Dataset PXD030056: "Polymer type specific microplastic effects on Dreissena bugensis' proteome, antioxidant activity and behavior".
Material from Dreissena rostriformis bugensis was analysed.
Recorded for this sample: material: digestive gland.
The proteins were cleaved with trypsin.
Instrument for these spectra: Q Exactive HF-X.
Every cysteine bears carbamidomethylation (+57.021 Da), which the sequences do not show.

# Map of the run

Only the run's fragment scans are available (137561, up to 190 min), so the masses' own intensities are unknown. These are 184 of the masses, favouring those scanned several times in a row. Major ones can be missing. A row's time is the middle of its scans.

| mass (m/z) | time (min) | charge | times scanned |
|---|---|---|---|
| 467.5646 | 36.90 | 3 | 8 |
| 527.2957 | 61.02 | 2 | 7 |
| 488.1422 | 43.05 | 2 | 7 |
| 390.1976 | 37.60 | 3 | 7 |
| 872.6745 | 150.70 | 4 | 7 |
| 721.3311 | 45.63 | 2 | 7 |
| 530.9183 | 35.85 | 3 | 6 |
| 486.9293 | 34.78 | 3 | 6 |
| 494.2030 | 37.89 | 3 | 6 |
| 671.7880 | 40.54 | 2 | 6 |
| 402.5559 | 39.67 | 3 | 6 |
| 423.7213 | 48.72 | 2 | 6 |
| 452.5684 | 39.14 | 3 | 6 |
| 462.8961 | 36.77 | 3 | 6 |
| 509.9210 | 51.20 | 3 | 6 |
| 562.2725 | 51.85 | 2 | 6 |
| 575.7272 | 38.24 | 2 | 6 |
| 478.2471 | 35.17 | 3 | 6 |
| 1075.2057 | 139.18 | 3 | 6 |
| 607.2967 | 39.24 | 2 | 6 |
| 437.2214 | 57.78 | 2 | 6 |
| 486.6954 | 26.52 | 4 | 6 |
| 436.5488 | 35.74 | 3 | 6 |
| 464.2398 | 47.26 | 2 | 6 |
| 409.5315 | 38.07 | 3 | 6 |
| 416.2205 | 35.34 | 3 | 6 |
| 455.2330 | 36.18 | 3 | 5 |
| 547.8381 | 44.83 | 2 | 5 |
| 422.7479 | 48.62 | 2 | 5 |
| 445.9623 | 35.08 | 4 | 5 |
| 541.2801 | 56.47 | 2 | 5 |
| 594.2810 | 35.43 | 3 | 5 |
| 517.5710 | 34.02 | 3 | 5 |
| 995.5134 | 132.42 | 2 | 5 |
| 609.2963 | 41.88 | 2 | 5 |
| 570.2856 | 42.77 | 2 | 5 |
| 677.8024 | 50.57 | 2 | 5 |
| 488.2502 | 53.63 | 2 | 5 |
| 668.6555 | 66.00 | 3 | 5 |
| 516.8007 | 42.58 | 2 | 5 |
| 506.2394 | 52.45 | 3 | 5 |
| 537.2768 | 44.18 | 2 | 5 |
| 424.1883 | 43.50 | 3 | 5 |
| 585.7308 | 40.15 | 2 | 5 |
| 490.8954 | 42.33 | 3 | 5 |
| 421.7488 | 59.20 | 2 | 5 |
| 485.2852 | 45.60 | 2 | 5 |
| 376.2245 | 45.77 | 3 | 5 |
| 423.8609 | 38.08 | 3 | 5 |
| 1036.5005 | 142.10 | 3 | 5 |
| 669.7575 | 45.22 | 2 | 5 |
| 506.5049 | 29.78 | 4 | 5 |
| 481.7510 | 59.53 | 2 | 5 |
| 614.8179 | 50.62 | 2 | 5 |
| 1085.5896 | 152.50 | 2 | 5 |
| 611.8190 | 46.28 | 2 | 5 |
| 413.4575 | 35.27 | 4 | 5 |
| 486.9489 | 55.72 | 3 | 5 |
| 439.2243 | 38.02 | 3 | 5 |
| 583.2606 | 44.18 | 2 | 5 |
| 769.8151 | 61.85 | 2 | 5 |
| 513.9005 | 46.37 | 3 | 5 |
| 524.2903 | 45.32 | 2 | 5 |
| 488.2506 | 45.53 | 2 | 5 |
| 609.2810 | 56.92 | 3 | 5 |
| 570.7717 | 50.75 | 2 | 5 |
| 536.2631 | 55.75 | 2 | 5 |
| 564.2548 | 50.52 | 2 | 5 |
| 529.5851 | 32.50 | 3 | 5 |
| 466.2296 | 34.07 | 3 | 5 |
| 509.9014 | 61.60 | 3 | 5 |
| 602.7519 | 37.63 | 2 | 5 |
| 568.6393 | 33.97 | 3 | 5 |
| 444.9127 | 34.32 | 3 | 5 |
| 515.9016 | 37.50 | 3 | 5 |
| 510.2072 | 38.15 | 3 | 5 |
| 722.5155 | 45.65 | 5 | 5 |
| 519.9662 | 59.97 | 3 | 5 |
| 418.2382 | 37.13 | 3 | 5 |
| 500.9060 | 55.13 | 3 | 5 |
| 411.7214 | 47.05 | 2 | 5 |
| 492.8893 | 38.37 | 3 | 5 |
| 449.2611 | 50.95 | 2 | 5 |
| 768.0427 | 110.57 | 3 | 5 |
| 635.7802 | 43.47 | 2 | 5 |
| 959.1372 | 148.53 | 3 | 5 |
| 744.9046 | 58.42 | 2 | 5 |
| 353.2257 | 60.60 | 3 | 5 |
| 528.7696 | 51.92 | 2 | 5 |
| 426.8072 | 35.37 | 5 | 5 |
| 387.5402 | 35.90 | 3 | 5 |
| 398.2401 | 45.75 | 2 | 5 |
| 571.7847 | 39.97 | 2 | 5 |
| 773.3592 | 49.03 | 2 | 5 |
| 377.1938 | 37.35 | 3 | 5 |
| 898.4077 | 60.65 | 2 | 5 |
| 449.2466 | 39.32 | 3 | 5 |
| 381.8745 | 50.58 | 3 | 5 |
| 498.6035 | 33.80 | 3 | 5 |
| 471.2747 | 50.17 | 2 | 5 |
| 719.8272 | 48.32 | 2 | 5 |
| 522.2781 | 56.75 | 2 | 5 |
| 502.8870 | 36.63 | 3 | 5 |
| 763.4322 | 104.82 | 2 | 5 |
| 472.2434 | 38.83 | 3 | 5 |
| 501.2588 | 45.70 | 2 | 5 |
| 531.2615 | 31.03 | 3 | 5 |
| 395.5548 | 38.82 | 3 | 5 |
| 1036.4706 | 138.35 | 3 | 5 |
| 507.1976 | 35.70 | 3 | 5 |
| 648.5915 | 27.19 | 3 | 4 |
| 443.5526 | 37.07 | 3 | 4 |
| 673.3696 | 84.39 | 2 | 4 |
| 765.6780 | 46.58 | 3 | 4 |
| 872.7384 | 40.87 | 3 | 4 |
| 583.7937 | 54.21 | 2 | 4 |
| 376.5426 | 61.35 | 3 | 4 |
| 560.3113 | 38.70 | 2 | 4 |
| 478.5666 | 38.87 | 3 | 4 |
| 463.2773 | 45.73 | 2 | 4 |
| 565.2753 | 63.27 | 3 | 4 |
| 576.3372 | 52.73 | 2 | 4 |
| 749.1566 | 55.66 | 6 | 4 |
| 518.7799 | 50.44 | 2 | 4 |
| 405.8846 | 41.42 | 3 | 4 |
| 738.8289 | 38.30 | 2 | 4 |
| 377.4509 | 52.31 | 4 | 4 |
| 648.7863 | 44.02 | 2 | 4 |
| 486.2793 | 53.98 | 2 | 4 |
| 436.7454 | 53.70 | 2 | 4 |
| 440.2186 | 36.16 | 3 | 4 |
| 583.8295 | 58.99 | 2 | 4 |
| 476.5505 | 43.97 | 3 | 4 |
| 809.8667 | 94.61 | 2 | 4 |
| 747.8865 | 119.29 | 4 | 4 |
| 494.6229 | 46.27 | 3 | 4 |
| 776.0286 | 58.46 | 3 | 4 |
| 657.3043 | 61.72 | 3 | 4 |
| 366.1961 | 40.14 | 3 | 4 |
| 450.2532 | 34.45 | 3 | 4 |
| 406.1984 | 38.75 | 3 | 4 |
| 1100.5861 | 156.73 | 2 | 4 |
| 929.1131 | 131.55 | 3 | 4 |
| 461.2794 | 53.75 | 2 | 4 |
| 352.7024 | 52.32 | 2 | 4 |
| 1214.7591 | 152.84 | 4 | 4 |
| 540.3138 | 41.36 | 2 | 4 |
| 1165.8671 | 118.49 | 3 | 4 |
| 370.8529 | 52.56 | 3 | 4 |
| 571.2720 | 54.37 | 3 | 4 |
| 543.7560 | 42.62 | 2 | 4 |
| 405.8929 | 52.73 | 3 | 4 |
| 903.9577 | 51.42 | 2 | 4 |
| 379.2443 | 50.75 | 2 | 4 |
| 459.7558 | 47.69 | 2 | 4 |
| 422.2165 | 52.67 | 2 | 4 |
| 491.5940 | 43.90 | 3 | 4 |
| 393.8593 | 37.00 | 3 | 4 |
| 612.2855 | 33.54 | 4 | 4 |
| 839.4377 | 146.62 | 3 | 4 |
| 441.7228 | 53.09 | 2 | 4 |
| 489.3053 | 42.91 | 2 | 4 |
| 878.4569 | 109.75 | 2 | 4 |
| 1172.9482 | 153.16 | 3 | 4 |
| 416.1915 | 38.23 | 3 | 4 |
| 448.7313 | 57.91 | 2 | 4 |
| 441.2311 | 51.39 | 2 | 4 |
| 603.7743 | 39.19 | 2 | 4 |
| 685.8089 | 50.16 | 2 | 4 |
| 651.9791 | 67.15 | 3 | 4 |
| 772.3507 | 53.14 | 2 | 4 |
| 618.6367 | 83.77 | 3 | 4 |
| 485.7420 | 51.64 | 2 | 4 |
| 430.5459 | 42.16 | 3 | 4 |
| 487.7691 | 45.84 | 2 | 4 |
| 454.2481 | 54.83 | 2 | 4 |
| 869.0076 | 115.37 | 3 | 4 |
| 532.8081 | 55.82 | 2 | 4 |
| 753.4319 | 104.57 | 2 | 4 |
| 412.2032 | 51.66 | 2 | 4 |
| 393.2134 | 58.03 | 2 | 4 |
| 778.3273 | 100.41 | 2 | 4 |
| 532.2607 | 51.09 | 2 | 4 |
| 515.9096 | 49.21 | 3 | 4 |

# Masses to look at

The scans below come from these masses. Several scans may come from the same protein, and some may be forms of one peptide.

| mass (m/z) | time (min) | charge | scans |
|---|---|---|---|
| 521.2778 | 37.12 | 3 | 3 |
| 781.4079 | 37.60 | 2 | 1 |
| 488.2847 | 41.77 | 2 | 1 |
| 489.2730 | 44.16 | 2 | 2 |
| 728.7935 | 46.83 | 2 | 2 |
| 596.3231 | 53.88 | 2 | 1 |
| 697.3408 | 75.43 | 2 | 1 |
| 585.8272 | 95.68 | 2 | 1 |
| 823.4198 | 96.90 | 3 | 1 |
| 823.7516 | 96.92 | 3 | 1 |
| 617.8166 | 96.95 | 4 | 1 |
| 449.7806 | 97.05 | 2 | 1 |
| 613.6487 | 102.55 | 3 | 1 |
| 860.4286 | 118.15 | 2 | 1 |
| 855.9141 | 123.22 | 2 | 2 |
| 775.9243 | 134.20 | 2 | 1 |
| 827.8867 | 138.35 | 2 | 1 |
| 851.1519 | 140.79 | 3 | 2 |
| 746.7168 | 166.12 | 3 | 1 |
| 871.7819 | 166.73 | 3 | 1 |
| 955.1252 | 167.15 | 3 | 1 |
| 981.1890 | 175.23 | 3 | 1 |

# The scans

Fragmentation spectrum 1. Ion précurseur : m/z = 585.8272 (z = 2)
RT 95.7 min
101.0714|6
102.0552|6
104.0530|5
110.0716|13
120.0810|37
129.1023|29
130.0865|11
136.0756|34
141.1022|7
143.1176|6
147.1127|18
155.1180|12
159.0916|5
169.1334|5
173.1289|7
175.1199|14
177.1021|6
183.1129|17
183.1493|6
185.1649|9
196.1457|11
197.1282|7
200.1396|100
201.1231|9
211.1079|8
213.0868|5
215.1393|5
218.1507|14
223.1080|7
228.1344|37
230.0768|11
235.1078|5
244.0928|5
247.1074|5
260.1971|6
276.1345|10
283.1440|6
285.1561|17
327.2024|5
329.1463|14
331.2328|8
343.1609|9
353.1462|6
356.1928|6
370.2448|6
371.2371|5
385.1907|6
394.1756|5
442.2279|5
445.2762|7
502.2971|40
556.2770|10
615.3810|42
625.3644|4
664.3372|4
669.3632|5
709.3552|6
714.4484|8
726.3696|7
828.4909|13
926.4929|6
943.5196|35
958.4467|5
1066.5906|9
Annotation: 147.11 is y1, 218.15 is y2, 331.23 is y3, 445.28 is y4, 502.30 is y5, 615.38 is y6, 714.45 is y7, 828.49 is y8, 943.52 is y9, 228.13 is b2, 343.16 is b3, 556.28 is b5, 669.36 is b6, 726.37 is b7, 129.10 is y1-H2O, 130.09 is y1-NH3, 201.12 is y2-NH3, 926.49 is y9-NH3, 211.11 is b2-NH3, 709.36 is b7-NH3, 200.14 is a2, 230.08 is internal DN, 285.16 is internal IGN, 327.20 is internal NVI, 329.15 is internal DNV, 356.19 is internal GNLA, 442.23 is internal LDNV
First choice: NLDNVIGNLAK (confidence 0.99)
Source protein: WASH complex subunit 7 (DPMN_023280, A0A9D4LMP0, Dreissena polymorpha)

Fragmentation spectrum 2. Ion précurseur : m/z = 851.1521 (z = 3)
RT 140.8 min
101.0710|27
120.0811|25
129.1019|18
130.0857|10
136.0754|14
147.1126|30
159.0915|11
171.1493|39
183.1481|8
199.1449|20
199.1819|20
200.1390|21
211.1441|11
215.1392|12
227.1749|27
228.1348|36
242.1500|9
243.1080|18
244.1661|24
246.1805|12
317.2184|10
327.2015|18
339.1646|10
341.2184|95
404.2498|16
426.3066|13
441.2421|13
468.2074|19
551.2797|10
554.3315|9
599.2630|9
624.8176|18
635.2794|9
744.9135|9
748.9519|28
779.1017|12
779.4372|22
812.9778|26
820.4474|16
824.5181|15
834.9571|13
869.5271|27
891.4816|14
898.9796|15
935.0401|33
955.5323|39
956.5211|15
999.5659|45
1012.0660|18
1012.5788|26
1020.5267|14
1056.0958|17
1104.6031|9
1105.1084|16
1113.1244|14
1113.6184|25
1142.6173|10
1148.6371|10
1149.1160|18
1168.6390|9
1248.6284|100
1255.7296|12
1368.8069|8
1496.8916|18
Annotation: 147.11 is y1, 246.18 is y2, 317.22 is y3, 404.25 is y4, 824.52 is y8, 1255.73 is y11, 1496.89 is y14, 748.95 is y14^2, 812.98 is y15^2, 869.53 is y16^2, 935.04 is y17^2, 999.57 is y18^2, 1056.10 is y19^2, 1113.12 is y20^2, 199.14 is b2, 327.20 is b3, 441.24 is b4, 554.33 is b5, 129.10 is y1-H2O, 130.09 is y1-NH3, 1104.60 is y20-NH3^2, 1168.64 is y21-NH3^2, 171.15 is a2, 242.15 is internal GAL, 101.07 is Q immonium, 120.08 is F immonium, 1105.11 is y20-NH3^2 isotope, 1113.62 is y20^2 isotope
First choice: VVQNLEMLQGALFQRPPLISAVK (confidence 0.99)
Source protein: Uncharacterized protein (DPMN_134783, A0A9D4JF71, Dreissena polymorpha)

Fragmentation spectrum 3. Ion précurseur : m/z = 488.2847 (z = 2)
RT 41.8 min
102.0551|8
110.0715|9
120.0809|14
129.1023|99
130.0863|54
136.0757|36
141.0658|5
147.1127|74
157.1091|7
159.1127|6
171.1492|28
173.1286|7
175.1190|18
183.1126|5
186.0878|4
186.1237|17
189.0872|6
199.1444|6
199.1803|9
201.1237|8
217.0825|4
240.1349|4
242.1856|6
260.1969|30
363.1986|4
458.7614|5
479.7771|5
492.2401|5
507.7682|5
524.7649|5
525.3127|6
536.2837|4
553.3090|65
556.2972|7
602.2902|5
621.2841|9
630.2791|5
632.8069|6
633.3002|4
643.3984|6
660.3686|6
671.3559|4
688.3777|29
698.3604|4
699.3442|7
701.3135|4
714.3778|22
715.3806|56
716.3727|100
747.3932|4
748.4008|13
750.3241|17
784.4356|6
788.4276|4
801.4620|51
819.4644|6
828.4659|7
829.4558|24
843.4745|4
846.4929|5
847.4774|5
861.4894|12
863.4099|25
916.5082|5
Annotation: 147.11 is y1, 260.20 is y2, 819.46 is y7, 553.31 is b5, 716.37 is b6, 829.46 is b7, 129.10 is y1-H2O, 130.09 is y1-NH3, 242.19 is y2-H2O, 536.28 is b5-NH3, 698.36 is b6-H2O, 699.34 is b6-NH3, 525.31 is a5, 688.38 is a6, 801.46 is a7, 102.06 is E immonium, 136.08 is Y immonium
First choice: RPIGEYIK (confidence 0.99)
Source protein: Uncharacterized protein (DPMN_134783, A0A9D4JF71, Dreissena polymorpha)

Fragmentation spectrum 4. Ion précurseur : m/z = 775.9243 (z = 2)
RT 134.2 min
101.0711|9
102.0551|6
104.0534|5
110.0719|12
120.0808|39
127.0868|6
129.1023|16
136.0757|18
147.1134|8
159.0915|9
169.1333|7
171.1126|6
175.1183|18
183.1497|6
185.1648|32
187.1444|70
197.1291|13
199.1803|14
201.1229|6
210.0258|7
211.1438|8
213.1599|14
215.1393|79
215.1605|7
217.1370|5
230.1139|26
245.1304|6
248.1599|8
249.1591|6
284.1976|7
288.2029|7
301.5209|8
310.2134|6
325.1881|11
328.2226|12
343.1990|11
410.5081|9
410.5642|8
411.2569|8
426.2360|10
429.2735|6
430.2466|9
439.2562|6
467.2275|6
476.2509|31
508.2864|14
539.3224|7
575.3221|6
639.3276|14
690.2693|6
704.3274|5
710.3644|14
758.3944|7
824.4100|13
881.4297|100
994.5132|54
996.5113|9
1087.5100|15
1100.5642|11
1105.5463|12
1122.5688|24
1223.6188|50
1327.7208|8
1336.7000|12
Annotation: 175.12 is y1, 288.20 is y2, 508.29 is y4, 639.33 is y5, 710.36 is y6, 824.41 is y7, 881.43 is y8, 994.51 is y9, 1122.57 is y10, 1223.62 is y11, 1336.70 is y12, 215.14 is b2, 328.22 is b3, 429.27 is b4, 1100.56 is b11, 1105.55 is y10-NH3, 197.13 is b2-H2O, 310.21 is b3-H2O, 411.26 is b4-H2O, 539.32 is b5-H2O, 187.14 is a2, 171.11 is internal IG, 230.11 is internal TQ, 325.19 is internal ITQ-H2O, 343.20 is internal ITQ, 101.07 is Q immonium, 104.05 is M immonium, 136.08 is Y immonium
First choice: TLITQIGNAMGYIR (confidence 0.99)
Source protein: WASH complex subunit 7 (DPMN_023280, A0A9D4LMP0, Dreissena polymorpha)

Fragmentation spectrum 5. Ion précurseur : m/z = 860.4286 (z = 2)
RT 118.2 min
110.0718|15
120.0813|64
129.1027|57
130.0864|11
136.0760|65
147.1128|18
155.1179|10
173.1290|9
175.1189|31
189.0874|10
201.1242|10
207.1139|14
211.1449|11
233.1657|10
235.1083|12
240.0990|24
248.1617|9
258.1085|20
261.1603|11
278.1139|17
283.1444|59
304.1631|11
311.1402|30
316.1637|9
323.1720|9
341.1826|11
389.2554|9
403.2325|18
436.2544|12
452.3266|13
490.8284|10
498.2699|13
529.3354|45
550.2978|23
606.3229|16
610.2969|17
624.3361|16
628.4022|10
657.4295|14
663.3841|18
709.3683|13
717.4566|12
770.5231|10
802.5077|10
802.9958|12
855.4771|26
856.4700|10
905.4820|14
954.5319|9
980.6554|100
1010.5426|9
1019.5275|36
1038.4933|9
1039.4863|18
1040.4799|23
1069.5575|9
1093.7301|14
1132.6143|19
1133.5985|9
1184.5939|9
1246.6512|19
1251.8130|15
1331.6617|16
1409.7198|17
Annotation: 175.12 is y1, 304.16 is y2, 403.23 is y3, 550.30 is y4, 663.38 is y5, 905.48 is y7, 1019.53 is y8, 1132.61 is y9, 1246.65 is y10, 1409.72 is y11, 311.14 is b2, 283.14 is a2, 120.08 is F immonium, 136.08 is Y immonium
First choice: YFYNLNNQIFVER (confidence 0.99)
Source protein: WASH complex subunit 7 (DPMN_023280, A0A9D4LMP0, Dreissena polymorpha)

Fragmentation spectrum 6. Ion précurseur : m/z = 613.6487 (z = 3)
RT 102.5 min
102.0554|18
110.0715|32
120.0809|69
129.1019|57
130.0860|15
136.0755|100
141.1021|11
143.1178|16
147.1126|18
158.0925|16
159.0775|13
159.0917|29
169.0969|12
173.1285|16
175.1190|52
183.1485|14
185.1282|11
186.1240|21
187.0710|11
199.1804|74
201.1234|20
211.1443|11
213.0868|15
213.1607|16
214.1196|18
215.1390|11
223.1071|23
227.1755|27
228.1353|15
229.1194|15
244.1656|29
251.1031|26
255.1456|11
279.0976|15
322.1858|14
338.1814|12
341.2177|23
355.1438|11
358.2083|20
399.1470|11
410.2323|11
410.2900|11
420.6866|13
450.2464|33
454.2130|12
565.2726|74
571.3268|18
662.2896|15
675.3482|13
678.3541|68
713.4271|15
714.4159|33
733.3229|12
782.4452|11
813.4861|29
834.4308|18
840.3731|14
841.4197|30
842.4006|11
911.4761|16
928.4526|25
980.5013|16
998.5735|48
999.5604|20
Annotation: 175.12 is y1, 322.19 is y2, 450.25 is y3, 565.27 is y4, 678.35 is y5, 841.42 is y6, 928.45 is y7, 782.45 is b8, 911.48 is b9, 158.09 is y1-NH3, 141.10 is b3-H2O^2, 980.50 is b10-H2O, 102.06 is E immonium, 120.08 is F immonium, 136.08 is Y immonium
First choice: KLGLTPDGESYLDQFR (confidence 0.99)
Source protein: WASH complex subunit 7 (DPMN_023280, A0A9D4LMP0, Dreissena polymorpha)

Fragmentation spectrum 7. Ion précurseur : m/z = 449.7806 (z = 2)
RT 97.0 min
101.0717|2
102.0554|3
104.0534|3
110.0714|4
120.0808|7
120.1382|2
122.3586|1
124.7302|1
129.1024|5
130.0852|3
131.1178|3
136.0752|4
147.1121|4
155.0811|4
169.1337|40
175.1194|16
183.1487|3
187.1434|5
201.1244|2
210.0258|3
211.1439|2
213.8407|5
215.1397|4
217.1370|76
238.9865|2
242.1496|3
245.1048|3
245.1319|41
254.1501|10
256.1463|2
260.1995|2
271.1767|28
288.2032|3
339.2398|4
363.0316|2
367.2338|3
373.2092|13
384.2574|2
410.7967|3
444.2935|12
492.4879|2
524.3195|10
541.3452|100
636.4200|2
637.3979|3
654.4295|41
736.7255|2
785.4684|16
Annotation: 175.12 is y1, 288.20 is y2, 444.29 is y4, 541.35 is y5, 271.18 is y5^2, 654.43 is y6, 785.47 is y7, 245.13 is b2, 524.32 is y5-NH3, 637.40 is y6-NH3, 217.14 is a2, 155.08 is internal PG, 183.15 is internal LP-CO, 211.14 is internal LP, 254.15 is internal PGV, 367.23 is internal LPGV, 104.05 is M immonium
First choice: IMLPGVLR (confidence 0.95)
Source protein: Uncharacterized protein (DPMN_134783, A0A9D4JF71, Dreissena polymorpha)

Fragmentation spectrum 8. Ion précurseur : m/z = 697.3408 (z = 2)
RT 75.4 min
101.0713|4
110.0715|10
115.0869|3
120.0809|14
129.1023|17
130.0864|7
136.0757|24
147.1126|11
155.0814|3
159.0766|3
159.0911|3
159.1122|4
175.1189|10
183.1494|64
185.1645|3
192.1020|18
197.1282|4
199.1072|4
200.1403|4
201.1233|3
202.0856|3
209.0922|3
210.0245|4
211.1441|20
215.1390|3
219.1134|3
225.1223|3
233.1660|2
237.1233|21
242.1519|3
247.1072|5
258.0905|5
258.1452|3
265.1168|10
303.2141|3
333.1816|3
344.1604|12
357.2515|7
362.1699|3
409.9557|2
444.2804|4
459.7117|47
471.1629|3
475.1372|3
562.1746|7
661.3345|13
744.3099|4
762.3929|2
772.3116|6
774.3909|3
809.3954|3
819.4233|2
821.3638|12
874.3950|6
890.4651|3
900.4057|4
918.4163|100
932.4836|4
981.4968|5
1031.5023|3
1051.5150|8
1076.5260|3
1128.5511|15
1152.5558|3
Annotation: 147.11 is y1, 357.25 is y3, 444.28 is y4, 661.33 is y6, 821.36 is y7, 918.42 is y8, 459.71 is y8^2, 1031.50 is y9, 1128.55 is y10, 265.12 is b2, 362.17 is b3, 129.10 is y1-H2O, 130.09 is y1-NH3, 900.41 is y8-H2O, 247.11 is b2-H2O, 344.16 is b3-H2O, 237.12 is a2, 183.15 is internal PI-CO, 199.11 is internal TP, 211.14 is internal PI, 258.09 is internal PC, 562.17 is internal PCGCS, 136.08 is Y immonium
First choice: YTPIPCGCSPLK with an M+1 precursor (confidence 0.99)
Source protein: Uncharacterized protein (DPMN_134783, A0A9D4JF71, Dreissena polymorpha)

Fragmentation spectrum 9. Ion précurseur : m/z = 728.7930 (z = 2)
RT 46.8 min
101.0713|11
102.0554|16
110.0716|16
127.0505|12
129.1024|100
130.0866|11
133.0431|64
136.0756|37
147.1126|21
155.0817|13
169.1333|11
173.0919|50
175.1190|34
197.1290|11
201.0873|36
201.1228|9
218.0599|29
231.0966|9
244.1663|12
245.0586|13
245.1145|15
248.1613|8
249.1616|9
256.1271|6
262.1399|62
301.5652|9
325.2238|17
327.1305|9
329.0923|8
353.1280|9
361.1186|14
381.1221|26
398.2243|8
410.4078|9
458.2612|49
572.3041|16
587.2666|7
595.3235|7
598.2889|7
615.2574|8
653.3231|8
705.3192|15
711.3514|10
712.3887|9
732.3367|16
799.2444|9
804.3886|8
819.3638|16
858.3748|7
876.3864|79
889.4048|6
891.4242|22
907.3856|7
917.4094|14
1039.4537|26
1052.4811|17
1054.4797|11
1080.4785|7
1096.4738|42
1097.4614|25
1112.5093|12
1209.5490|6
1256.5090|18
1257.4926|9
Annotation: nothing assigned
First choice: unknown

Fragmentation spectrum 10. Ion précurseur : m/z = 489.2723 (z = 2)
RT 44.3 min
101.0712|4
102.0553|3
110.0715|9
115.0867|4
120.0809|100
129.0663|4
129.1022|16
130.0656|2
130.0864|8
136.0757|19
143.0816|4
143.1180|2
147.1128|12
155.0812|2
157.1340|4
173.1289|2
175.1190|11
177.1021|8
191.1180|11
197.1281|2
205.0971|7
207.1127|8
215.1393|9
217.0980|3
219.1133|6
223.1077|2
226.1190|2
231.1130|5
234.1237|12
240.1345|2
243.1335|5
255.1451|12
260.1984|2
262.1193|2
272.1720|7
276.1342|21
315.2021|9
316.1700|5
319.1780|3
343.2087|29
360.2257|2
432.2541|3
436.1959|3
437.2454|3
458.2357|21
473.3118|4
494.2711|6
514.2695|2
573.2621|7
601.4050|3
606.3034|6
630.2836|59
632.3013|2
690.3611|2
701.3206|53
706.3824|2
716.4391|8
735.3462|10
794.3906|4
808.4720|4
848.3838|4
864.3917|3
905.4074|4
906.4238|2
Annotation: 147.11 is y1, 360.23 is y3, 473.31 is y4, 601.41 is y5, 716.44 is y6, 432.25 is y7^2, 262.12 is b2, 129.10 is y1-H2O, 130.09 is y1-NH3, 234.12 is a2, 120.08 is F immonium
First choice: NFDKLNVK (confidence 0.99)
Source protein: Uncharacterized protein (DPMN_134783, A0A9D4JF71, Dreissena polymorpha)

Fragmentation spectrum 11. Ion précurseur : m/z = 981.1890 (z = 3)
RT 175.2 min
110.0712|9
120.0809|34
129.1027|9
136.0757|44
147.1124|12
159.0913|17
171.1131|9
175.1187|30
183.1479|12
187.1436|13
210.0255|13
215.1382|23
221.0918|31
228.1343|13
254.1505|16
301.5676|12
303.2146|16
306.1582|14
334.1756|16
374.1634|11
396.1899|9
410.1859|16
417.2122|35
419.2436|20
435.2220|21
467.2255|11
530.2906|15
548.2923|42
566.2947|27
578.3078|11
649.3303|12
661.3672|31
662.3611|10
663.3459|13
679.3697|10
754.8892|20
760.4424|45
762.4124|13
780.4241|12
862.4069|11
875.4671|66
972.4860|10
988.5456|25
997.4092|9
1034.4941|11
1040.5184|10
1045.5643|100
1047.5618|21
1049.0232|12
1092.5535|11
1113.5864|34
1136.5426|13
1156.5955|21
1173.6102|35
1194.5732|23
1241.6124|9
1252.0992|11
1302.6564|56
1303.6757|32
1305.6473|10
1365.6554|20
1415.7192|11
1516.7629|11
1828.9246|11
Annotation: 175.12 is y1, 306.16 is y2, 419.24 is y3, 548.29 is y4, 661.37 is y5, 760.44 is y6, 875.47 is y7, 988.55 is y8, 1045.56 is y9, 1173.61 is y10, 1302.66 is y11, 1828.92 is y16, 221.09 is b2, 334.18 is b3, 435.22 is b4, 762.41 is b7, 1113.59 is b10, 649.33 is b12^2, 1156.60 is y10-NH3, 578.31 is y10-H2O^2, 417.21 is b4-H2O, 530.29 is b5-H2O, 754.89 is b14-H2O^2, 171.11 is internal GL, 187.14 is internal LT-CO, 215.14 is internal LT, 467.23 is internal DTHL, 110.07 is H immonium, 136.08 is Y immonium
First choice: YGLTLVDTHLPSQTLEQGLDVLEIMR (confidence 0.90)
Source protein: WASH complex subunit 7 (DPMN_023280, A0A9D4LMP0, Dreissena polymorpha)

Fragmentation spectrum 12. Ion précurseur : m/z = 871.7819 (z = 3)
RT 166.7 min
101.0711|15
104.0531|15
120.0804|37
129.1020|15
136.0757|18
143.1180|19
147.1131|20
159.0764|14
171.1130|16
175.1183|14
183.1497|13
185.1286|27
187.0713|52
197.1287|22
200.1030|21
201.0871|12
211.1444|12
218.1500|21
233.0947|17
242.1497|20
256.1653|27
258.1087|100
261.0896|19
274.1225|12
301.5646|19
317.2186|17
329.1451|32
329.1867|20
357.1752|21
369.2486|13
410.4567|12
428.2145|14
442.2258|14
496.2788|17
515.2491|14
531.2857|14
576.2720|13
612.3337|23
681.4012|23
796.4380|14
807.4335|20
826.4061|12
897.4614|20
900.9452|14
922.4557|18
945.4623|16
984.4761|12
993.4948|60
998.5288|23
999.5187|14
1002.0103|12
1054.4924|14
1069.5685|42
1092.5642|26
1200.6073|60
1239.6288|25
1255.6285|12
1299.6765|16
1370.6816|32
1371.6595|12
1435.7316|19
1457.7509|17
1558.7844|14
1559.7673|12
Annotation: 147.11 is y1, 218.15 is y2, 317.22 is y3, 681.40 is y6, 796.44 is y7, 998.53 is y9, 1069.57 is y10, 1200.61 is y11, 1299.68 is y12, 1457.75 is y14, 1558.78 is y15, 187.07 is b2, 258.11 is b3, 357.18 is b4, 428.21 is b5, 612.33 is b7, 129.10 is y1-H2O, 900.95 is y17-NH3^2, 159.08 is a2, 242.15 is internal AVA, 256.17 is internal ALA, 369.25 is internal ALAL, 101.07 is Q immonium, 104.05 is M immonium
First choice: GEAVALALAQMTSAVMATTDHNIVAK (confidence 0.99)
Source protein: Uncharacterized protein (DPMN_134783, A0A9D4JF71, Dreissena polymorpha)

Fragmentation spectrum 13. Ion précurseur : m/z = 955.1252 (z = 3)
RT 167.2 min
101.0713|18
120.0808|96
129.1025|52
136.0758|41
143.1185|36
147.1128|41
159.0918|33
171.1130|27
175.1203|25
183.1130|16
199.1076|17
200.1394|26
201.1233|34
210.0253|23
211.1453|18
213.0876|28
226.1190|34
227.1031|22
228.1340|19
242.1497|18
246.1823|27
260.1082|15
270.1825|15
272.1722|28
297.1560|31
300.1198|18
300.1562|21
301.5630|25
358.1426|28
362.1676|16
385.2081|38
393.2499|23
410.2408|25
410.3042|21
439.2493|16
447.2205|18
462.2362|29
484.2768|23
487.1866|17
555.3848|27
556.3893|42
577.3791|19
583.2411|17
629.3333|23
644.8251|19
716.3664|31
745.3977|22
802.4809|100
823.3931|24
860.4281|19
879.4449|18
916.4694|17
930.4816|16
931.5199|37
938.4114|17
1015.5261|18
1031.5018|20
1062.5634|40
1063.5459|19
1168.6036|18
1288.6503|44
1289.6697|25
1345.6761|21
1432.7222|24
Annotation: nothing assigned
First choice: not identified

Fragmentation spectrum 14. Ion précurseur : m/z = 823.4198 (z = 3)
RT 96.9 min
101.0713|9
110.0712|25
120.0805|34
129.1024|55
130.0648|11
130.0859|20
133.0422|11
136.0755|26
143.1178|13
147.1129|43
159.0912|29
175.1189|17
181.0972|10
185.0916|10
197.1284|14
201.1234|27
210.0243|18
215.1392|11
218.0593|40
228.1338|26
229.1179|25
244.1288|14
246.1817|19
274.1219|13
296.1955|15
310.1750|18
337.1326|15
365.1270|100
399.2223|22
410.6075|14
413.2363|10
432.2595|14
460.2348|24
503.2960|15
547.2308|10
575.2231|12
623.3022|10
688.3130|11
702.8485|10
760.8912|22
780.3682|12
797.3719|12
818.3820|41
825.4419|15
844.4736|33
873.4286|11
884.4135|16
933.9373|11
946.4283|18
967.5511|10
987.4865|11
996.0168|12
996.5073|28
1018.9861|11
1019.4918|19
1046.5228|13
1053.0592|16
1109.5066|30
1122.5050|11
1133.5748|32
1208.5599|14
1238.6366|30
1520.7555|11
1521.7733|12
Annotation: 147.11 is y1, 246.18 is y2, 432.26 is y3, 503.30 is y4, 967.55 is y8, 1238.64 is y11, 1520.76 is y14, 760.89 is y14^2, 996.02 is y18^2, 218.06 is b2, 365.13 is b3, 884.41 is b16^2, 933.94 is b17^2, 1018.99 is b19^2, 129.10 is y1-H2O, 130.09 is y1-NH3, 575.22 is b5-NH3, 688.31 is b6-NH3, 133.04 is a1, 337.13 is a3, 185.09 is internal PS, 201.12 is internal LD-CO, 228.13 is internal LN, 229.12 is internal LD, 244.13 is internal DK, 399.22 is internal EVVA, 110.07 is H immonium, 120.08 is F immonium, 159.09 is W immonium, 1019.49 is b19^2 isotope
First choice: CGFLNLDKPANPSSHEVVAWVK (confidence 0.99)
Source protein: Uncharacterized protein (DPMN_134783, A0A9D4JF71, Dreissena polymorpha)

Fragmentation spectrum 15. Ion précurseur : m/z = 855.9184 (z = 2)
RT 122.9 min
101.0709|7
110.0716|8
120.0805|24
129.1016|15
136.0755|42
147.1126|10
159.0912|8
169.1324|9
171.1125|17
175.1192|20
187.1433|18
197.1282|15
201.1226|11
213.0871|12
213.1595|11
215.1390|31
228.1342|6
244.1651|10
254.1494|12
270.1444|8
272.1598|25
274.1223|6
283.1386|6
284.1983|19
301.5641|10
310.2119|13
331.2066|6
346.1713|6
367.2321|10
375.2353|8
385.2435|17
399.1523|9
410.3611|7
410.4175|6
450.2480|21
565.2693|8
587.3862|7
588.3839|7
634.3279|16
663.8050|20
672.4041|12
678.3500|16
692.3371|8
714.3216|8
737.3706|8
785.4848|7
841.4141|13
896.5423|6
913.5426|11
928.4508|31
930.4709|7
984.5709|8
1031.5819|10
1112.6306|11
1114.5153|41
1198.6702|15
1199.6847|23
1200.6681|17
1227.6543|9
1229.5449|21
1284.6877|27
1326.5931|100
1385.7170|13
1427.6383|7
Against scan 6, the neutral mass is about 128.10 Da lighter. Shared peaks include scan 6's y1, y3, y4, y5, y6 and y7.
Annotation: 175.12 is y1, 450.25 is y3, 565.27 is y4, 678.35 is y5, 841.41 is y6, 928.45 is y7, 1114.52 is y9, 1229.54 is y10, 1326.59 is y11, 663.81 is y11^2, 1427.64 is y12, 714.32 is y12^2, 171.11 is b2, 284.20 is b3, 385.24 is b4, 367.23 is b4-H2O, 187.14 is internal LT-CO, 197.13 is internal LT-H2O, 213.09 is internal PD, 215.14 is internal LT, 254.15 is internal GLT-H2O, 272.16 is internal GLT, 399.15 is internal PDGE, 101.07 is Q immonium, 120.08 is F immonium, 136.08 is Y immonium
First choice: LGLTPDGESYLDQFR (confidence 0.99)
Source protein: WASH complex subunit 7 (DPMN_023280, A0A9D4LMP0, Dreissena polymorpha)

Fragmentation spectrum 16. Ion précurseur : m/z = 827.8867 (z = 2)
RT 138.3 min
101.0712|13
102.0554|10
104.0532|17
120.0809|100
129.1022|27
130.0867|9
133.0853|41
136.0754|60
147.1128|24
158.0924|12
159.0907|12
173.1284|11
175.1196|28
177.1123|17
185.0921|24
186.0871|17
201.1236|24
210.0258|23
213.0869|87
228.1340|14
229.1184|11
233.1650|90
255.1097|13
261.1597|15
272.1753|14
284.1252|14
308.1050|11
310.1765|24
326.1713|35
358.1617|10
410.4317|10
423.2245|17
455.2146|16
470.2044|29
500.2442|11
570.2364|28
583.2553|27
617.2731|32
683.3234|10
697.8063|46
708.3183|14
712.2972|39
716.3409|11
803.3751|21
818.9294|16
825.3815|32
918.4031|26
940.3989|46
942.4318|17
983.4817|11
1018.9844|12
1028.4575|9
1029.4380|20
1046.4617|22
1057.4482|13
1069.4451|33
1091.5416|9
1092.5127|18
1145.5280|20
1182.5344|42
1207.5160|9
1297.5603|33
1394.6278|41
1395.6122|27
Annotation: 147.11 is y1, 423.22 is y3, 583.26 is y4, 712.30 is y5, 825.38 is y6, 940.40 is y7, 1069.45 is y8, 1182.53 is y9, 1297.56 is y10, 697.81 is y11^2, 261.16 is b2, 129.10 is y1-H2O, 130.09 is y1-NH3, 233.17 is a2, 326.17 is internal IPD, 358.16 is internal DLE, 455.21 is internal PDLE, 570.24 is internal PDLED, 683.32 is internal PDLEDI, 102.06 is E immonium, 120.08 is F immonium
First choice: FIPDLEDIECFEK (confidence 0.99)
Source protein: WASH complex subunit 7 (DPMN_023280, A0A9D4LMP0, Dreissena polymorpha)

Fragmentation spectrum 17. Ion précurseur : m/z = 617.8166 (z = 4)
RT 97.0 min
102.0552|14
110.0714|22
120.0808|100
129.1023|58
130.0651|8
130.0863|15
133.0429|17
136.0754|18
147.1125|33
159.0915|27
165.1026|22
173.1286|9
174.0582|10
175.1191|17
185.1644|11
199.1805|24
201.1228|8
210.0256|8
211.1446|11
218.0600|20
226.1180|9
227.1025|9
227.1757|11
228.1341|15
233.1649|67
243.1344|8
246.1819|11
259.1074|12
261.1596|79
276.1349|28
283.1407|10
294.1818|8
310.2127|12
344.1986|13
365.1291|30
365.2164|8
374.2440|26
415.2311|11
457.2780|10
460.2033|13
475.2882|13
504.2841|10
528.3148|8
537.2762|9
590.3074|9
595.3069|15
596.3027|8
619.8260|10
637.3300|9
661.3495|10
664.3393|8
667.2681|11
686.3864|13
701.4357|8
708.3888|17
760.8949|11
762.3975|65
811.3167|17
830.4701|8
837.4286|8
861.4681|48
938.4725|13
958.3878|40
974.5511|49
The same neutral mass as scan 14, in a different charge state and at about the same time. Shared peaks include scan 14's b2, b3, y1, y2 and y14^2.
Annotation: 147.11 is y1, 246.18 is y2, 701.44 is y6, 830.47 is y7, 619.83 is y11^2, 760.89 is y14^2, 218.06 is b2, 365.13 is b3, 664.34 is b12^2, 129.10 is y1-H2O, 130.09 is y1-NH3, 415.23 is y3-NH3, 460.20 is b4-H2O, 133.04 is a1, 283.14 is internal PAN, 102.06 is E immonium, 110.07 is H immonium, 120.08 is F immonium, 159.09 is W immonium
First choice: CGFLNLDKPANPSSHEVVAWVK (confidence 0.90)
Source protein: Uncharacterized protein (DPMN_134783, A0A9D4JF71, Dreissena polymorpha)

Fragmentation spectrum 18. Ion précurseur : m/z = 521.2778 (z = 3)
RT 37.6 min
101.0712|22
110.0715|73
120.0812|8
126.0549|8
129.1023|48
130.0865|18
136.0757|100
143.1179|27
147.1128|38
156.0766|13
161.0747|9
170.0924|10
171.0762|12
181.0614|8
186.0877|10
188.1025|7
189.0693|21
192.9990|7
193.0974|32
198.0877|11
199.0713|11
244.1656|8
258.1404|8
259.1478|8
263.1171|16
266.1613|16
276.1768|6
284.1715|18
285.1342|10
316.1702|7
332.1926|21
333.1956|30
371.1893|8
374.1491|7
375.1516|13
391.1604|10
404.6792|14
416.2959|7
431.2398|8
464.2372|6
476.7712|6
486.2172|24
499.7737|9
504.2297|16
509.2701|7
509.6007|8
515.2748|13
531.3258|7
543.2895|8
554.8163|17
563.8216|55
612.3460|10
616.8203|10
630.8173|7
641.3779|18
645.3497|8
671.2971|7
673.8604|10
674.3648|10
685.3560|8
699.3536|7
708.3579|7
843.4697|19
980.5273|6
Annotation: 147.11 is y1, 284.17 is y2, 431.24 is y3, 641.38 is y5, 563.82 is y10^2, 645.35 is y11^2, 673.86 is y12^2, 708.36 is b13^2, 129.10 is y1-H2O, 130.09 is y1-NH3, 266.16 is y2-H2O, 554.82 is y10-H2O^2, 198.09 is b2-H2O, 199.07 is b2-NH3, 630.82 is b12-H2O^2, 699.35 is b13-H2O^2, 101.07 is a1, 188.10 is a2, 515.27 is precursor-H2O^3, 186.09 is internal GQ, 244.17 is internal TK[+14.0157], 285.13 is internal FH, 110.07 is H immonium, 120.08 is F immonium, 136.08 is Y immonium, 674.36 is y12^2 isotope
First choice: QSGYGGQTK[+14.0157]PIFHK (confidence 0.85)
Source protein: 60S ribosomal protein L44 (DPMN_042381, A0A9D4CYG6, Dreissena polymorpha)

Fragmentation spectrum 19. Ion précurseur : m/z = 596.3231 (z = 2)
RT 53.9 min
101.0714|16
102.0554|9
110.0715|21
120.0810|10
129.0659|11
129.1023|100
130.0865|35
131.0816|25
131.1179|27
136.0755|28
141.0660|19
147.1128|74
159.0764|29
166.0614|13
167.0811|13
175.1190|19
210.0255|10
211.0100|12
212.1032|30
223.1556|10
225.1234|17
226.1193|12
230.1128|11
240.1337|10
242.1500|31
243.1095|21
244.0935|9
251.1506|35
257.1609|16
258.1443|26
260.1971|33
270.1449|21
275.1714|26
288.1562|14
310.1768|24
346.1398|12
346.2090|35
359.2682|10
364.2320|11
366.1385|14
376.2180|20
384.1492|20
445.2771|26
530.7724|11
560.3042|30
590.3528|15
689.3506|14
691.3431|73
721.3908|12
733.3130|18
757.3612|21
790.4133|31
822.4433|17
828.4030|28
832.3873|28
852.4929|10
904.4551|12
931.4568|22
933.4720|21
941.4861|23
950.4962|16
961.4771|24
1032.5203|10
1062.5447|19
Annotation: 147.11 is y1, 275.17 is y2, 376.22 is y3, 590.35 is y5, 721.39 is y6, 822.44 is y7, 950.50 is y8, 242.15 is b2, 129.10 is y1-H2O, 130.09 is y1-NH3, 257.16 is y2-H2O, 258.14 is y2-NH3, 933.47 is y8-NH3, 530.77 is y9-H2O^2, 225.12 is b2-NH3, 101.07 is Q immonium
First choice: LQQTMTLTQK (confidence 0.99)
Source protein: WASH complex subunit 7 (DPMN_023280, A0A9D4LMP0, Dreissena polymorpha)
Likely also present: KDQMTEVVLK, 2+, precursor 595.83. Ions: 260.20 is y2, 359.27 is y3, 832.39 is b7, 931.46 is b8, 1062.54 is y9

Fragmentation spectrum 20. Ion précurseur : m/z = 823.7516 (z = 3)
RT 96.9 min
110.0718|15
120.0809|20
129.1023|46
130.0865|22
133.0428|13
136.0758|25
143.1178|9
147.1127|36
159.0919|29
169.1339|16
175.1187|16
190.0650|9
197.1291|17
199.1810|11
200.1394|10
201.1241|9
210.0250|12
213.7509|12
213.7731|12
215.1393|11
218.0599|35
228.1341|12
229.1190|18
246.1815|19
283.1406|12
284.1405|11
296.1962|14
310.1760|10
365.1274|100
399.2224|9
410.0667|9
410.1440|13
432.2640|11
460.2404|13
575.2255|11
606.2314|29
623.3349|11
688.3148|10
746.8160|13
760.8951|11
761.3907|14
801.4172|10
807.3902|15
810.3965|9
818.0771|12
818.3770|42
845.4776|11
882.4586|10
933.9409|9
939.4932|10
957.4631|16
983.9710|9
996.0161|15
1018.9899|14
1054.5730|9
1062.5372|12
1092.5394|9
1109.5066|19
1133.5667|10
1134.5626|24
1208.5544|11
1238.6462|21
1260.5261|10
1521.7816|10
Annotation: 147.11 is y1, 246.18 is y2, 432.26 is y3, 1054.57 is y9, 1238.65 is y11, 760.90 is y14^2, 882.46 is y16^2, 996.02 is y18^2, 218.06 is b2, 365.13 is b3, 933.94 is b17^2, 1018.99 is b19^2, 129.10 is y1-H2O, 130.09 is y1-NH3, 575.23 is b5-NH3, 688.31 is b6-NH3, 133.04 is a1, 190.07 is a2, 283.14 is internal PAN, 399.22 is internal EVVA, 110.07 is H immonium, 120.08 is F immonium, 159.09 is W immonium, 761.39 is y14^2 isotope
First choice: CGFLNLDKPANPSSHEVVAWVK with an M+1 precursor (confidence 0.99)
Source protein: Uncharacterized protein (DPMN_134783, A0A9D4JF71, Dreissena polymorpha)

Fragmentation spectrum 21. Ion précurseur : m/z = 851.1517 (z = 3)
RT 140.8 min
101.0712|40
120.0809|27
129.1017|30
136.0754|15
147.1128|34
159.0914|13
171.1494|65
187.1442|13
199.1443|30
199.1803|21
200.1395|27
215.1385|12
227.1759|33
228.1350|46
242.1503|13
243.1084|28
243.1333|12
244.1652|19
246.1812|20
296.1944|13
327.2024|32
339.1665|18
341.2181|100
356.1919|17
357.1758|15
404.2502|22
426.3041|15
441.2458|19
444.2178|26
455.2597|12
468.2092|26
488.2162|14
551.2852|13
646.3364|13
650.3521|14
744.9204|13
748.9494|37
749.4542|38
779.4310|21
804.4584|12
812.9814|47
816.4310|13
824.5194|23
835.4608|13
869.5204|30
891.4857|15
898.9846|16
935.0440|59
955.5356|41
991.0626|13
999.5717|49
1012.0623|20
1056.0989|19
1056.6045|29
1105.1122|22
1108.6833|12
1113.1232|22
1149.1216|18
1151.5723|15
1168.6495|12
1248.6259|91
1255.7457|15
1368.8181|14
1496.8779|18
Same precursor as scan 2 and at about the same time. Recurring here: scan 2's y14, y14^2, y15^2, y16^2, y17^2, y18^2, y19^2 and y20^2.
Annotation: 147.11 is y1, 246.18 is y2, 404.25 is y4, 824.52 is y8, 1108.68 is y10, 1255.75 is y11, 1496.88 is y14, 748.95 is y14^2, 812.98 is y15^2, 869.52 is y16^2, 935.04 is y17^2, 999.57 is y18^2, 1056.10 is y19^2, 1113.12 is y20^2, 199.14 is b2, 327.20 is b3, 441.25 is b4, 129.10 is y1-H2O, 804.46 is y15-NH3^2, 1168.65 is y21-NH3^2, 171.15 is a2, 242.15 is internal GAL, 339.17 is internal NLE-H2O, 356.19 is internal QNL, 357.18 is internal NLE, 455.26 is internal VQNL, 488.22 is internal NLEM, 101.07 is Q immonium, 120.08 is F immonium, 749.45 is y14^2 isotope, 1056.60 is y19^2 isotope
First choice: VVQNLEMLQGALFQRPPLISAVK (confidence 0.99)
Source protein: Uncharacterized protein (DPMN_134783, A0A9D4JF71, Dreissena polymorpha)

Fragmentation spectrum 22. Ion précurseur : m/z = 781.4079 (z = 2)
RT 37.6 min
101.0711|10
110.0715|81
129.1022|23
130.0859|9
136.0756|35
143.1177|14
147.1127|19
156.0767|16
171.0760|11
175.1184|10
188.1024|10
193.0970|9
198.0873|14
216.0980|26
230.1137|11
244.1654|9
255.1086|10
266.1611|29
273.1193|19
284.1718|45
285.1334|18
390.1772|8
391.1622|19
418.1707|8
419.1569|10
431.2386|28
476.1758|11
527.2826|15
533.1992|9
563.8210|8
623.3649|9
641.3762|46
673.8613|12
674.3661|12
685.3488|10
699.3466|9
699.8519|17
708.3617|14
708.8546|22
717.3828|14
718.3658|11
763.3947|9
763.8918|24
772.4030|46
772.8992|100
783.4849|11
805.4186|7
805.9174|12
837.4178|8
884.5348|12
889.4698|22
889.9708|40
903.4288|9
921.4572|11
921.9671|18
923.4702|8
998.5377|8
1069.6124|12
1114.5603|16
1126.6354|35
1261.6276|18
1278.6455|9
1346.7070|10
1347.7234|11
The same neutral mass as scan 18, in a different charge state and at about the same time. Shared peaks include that scan's b13^2, y1, y2, y3, y5, y10^2 and y12^2.
Annotation: 147.11 is y1, 284.17 is y2, 431.24 is y3, 641.38 is y5, 783.48 is y6, 884.53 is y7, 1069.61 is y9, 1126.64 is y10, 563.82 is y10^2, 1346.71 is y12, 673.86 is y12^2, 717.38 is y13^2, 216.10 is b2, 273.12 is b3, 1278.65 is b12, 708.36 is b13^2, 129.10 is y1-H2O, 130.09 is y1-NH3, 266.16 is y2-H2O, 198.09 is b2-H2O, 255.11 is b3-H2O, 418.17 is b4-H2O, 419.16 is b4-NH3, 476.18 is b5-NH3, 533.20 is b6-NH3, 903.43 is b9-H2O, 1114.56 is b11-NH3, 1261.63 is b12-NH3, 699.35 is b13-H2O^2, 101.07 is a1, 188.10 is a2, 772.40 is precursor-H2O^2, 772.90 is precursor-NH3^2, 230.11 is internal QT, 244.17 is internal TK[+14.0157], 285.13 is internal FH, 110.07 is H immonium, 136.08 is Y immonium, 674.37 is y12^2 isotope
First choice: QSGYGGQTK[+14.0157]PIFHK (confidence 0.90)
Source protein: 60S ribosomal protein L44 (DPMN_042381, A0A9D4CYG6, Dreissena polymorpha)

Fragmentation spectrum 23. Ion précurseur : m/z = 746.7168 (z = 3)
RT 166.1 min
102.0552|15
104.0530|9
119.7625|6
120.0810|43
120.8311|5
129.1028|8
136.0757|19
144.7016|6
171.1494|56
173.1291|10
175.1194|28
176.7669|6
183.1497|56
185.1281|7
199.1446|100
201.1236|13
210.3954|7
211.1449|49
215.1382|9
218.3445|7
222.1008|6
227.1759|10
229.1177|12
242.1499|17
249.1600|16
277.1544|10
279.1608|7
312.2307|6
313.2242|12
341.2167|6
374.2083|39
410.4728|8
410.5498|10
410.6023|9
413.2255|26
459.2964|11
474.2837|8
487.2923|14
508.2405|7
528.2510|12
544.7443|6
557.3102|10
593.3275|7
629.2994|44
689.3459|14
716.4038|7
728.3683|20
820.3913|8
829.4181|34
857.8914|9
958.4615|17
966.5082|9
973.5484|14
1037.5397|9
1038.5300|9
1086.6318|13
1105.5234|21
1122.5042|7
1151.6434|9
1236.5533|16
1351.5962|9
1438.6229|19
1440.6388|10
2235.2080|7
Annotation: 175.12 is y1, 413.23 is y3, 528.25 is y4, 629.30 is y5, 728.37 is y6, 829.42 is y7, 958.46 is y8, 1105.52 is y9, 1438.62 is y12, 857.89 is y14^2, 199.14 is b2, 312.23 is b3, 171.15 is a2, 173.13 is internal TV-CO, 183.15 is internal IP-CO, 185.13 is internal LA, 201.12 is internal TV, 211.14 is internal IP, 249.16 is internal IY-CO, 277.15 is internal IY, 374.21 is internal PIY, 487.29 is internal IPIY, 102.06 is E immonium, 104.05 is M immonium, 120.08 is F immonium, 136.08 is Y immonium
First choice: VVIPIYLADM[+15.9949]FETVTDTHR with an M+2 precursor (confidence 0.98)
Source protein: WASH complex subunit 7 (DPMN_023280, A0A9D4LMP0, Dreissena polymorpha)

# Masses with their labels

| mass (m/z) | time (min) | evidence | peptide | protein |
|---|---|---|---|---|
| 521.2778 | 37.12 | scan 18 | QSGYGGQTK[+14.0157]PIFHK | 60S ribosomal protein L44 (A0A9D4CYG6) |
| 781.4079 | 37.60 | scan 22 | QSGYGGQTK[+14.0157]PIFHK | 60S ribosomal protein L44 (A0A9D4CYG6) |
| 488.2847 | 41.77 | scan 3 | RPIGEYIK | Uncharacterized protein (A0A9D4JF71) |
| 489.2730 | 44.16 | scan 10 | NFDKLNVK | Uncharacterized protein (A0A9D4JF71) |
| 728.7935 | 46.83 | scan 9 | no label | - |
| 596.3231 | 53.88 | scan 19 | LQQTMTLTQK | WASH complex subunit 7 (A0A9D4LMP0) |
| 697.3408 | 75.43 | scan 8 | YTPIPCGCSPLK with an M+1 precursor | Uncharacterized protein (A0A9D4JF71) |
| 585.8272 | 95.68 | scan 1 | NLDNVIGNLAK | WASH complex subunit 7 (A0A9D4LMP0) |
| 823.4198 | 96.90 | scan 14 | CGFLNLDKPANPSSHEVVAWVK | Uncharacterized protein (A0A9D4JF71) |
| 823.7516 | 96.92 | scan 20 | CGFLNLDKPANPSSHEVVAWVK with an M+1 precursor | Uncharacterized protein (A0A9D4JF71) |
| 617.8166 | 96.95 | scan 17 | CGFLNLDKPANPSSHEVVAWVK | Uncharacterized protein (A0A9D4JF71) |
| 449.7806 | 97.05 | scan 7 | IMLPGVLR | Uncharacterized protein (A0A9D4JF71) |
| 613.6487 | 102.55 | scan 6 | KLGLTPDGESYLDQFR | WASH complex subunit 7 (A0A9D4LMP0) |
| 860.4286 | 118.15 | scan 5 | YFYNLNNQIFVER | WASH complex subunit 7 (A0A9D4LMP0) |
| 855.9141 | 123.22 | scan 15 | LGLTPDGESYLDQFR | WASH complex subunit 7 (A0A9D4LMP0) |
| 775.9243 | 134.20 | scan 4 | TLITQIGNAMGYIR | WASH complex subunit 7 (A0A9D4LMP0) |
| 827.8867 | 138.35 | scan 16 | FIPDLEDIECFEK | WASH complex subunit 7 (A0A9D4LMP0) |
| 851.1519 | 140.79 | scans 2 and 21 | VVQNLEMLQGALFQRPPLISAVK | Uncharacterized protein (A0A9D4JF71) |
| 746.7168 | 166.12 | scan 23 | VVIPIYLADM[+15.9949]FETVTDTHR with an M+2 precursor | WASH complex subunit 7 (A0A9D4LMP0) |
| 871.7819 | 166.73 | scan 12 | GEAVALALAQMTSAVMATTDHNIVAK | Uncharacterized protein (A0A9D4JF71) |
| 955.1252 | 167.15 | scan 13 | no label | - |
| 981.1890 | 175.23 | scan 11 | YGLTLVDTHLPSQTLEQGLDVLEIMR | WASH complex subunit 7 (A0A9D4LMP0) |

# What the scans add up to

- Scans 1, 4, 5, 6, 11, 15, 16, 19 and 23: 9 peptides of WASH complex subunit 7 (DPMN_023280, A0A9D4LMP0, Dreissena polymorpha). These scans cover residues 28-46, 179-204, 213-225, 315-344, 360-372, 389-399 and 519-528 of its 632 residues.
- Scans 2, 3, 7, 8, 10, 12, 14, 17, 20 and 21: 7 peptides of Uncharacterized protein (DPMN_134783, A0A9D4JF71, Dreissena polymorpha). These scans cover residues 41-48, 52-93, 152-174, 298-305 and 323-348 of its 499 residues.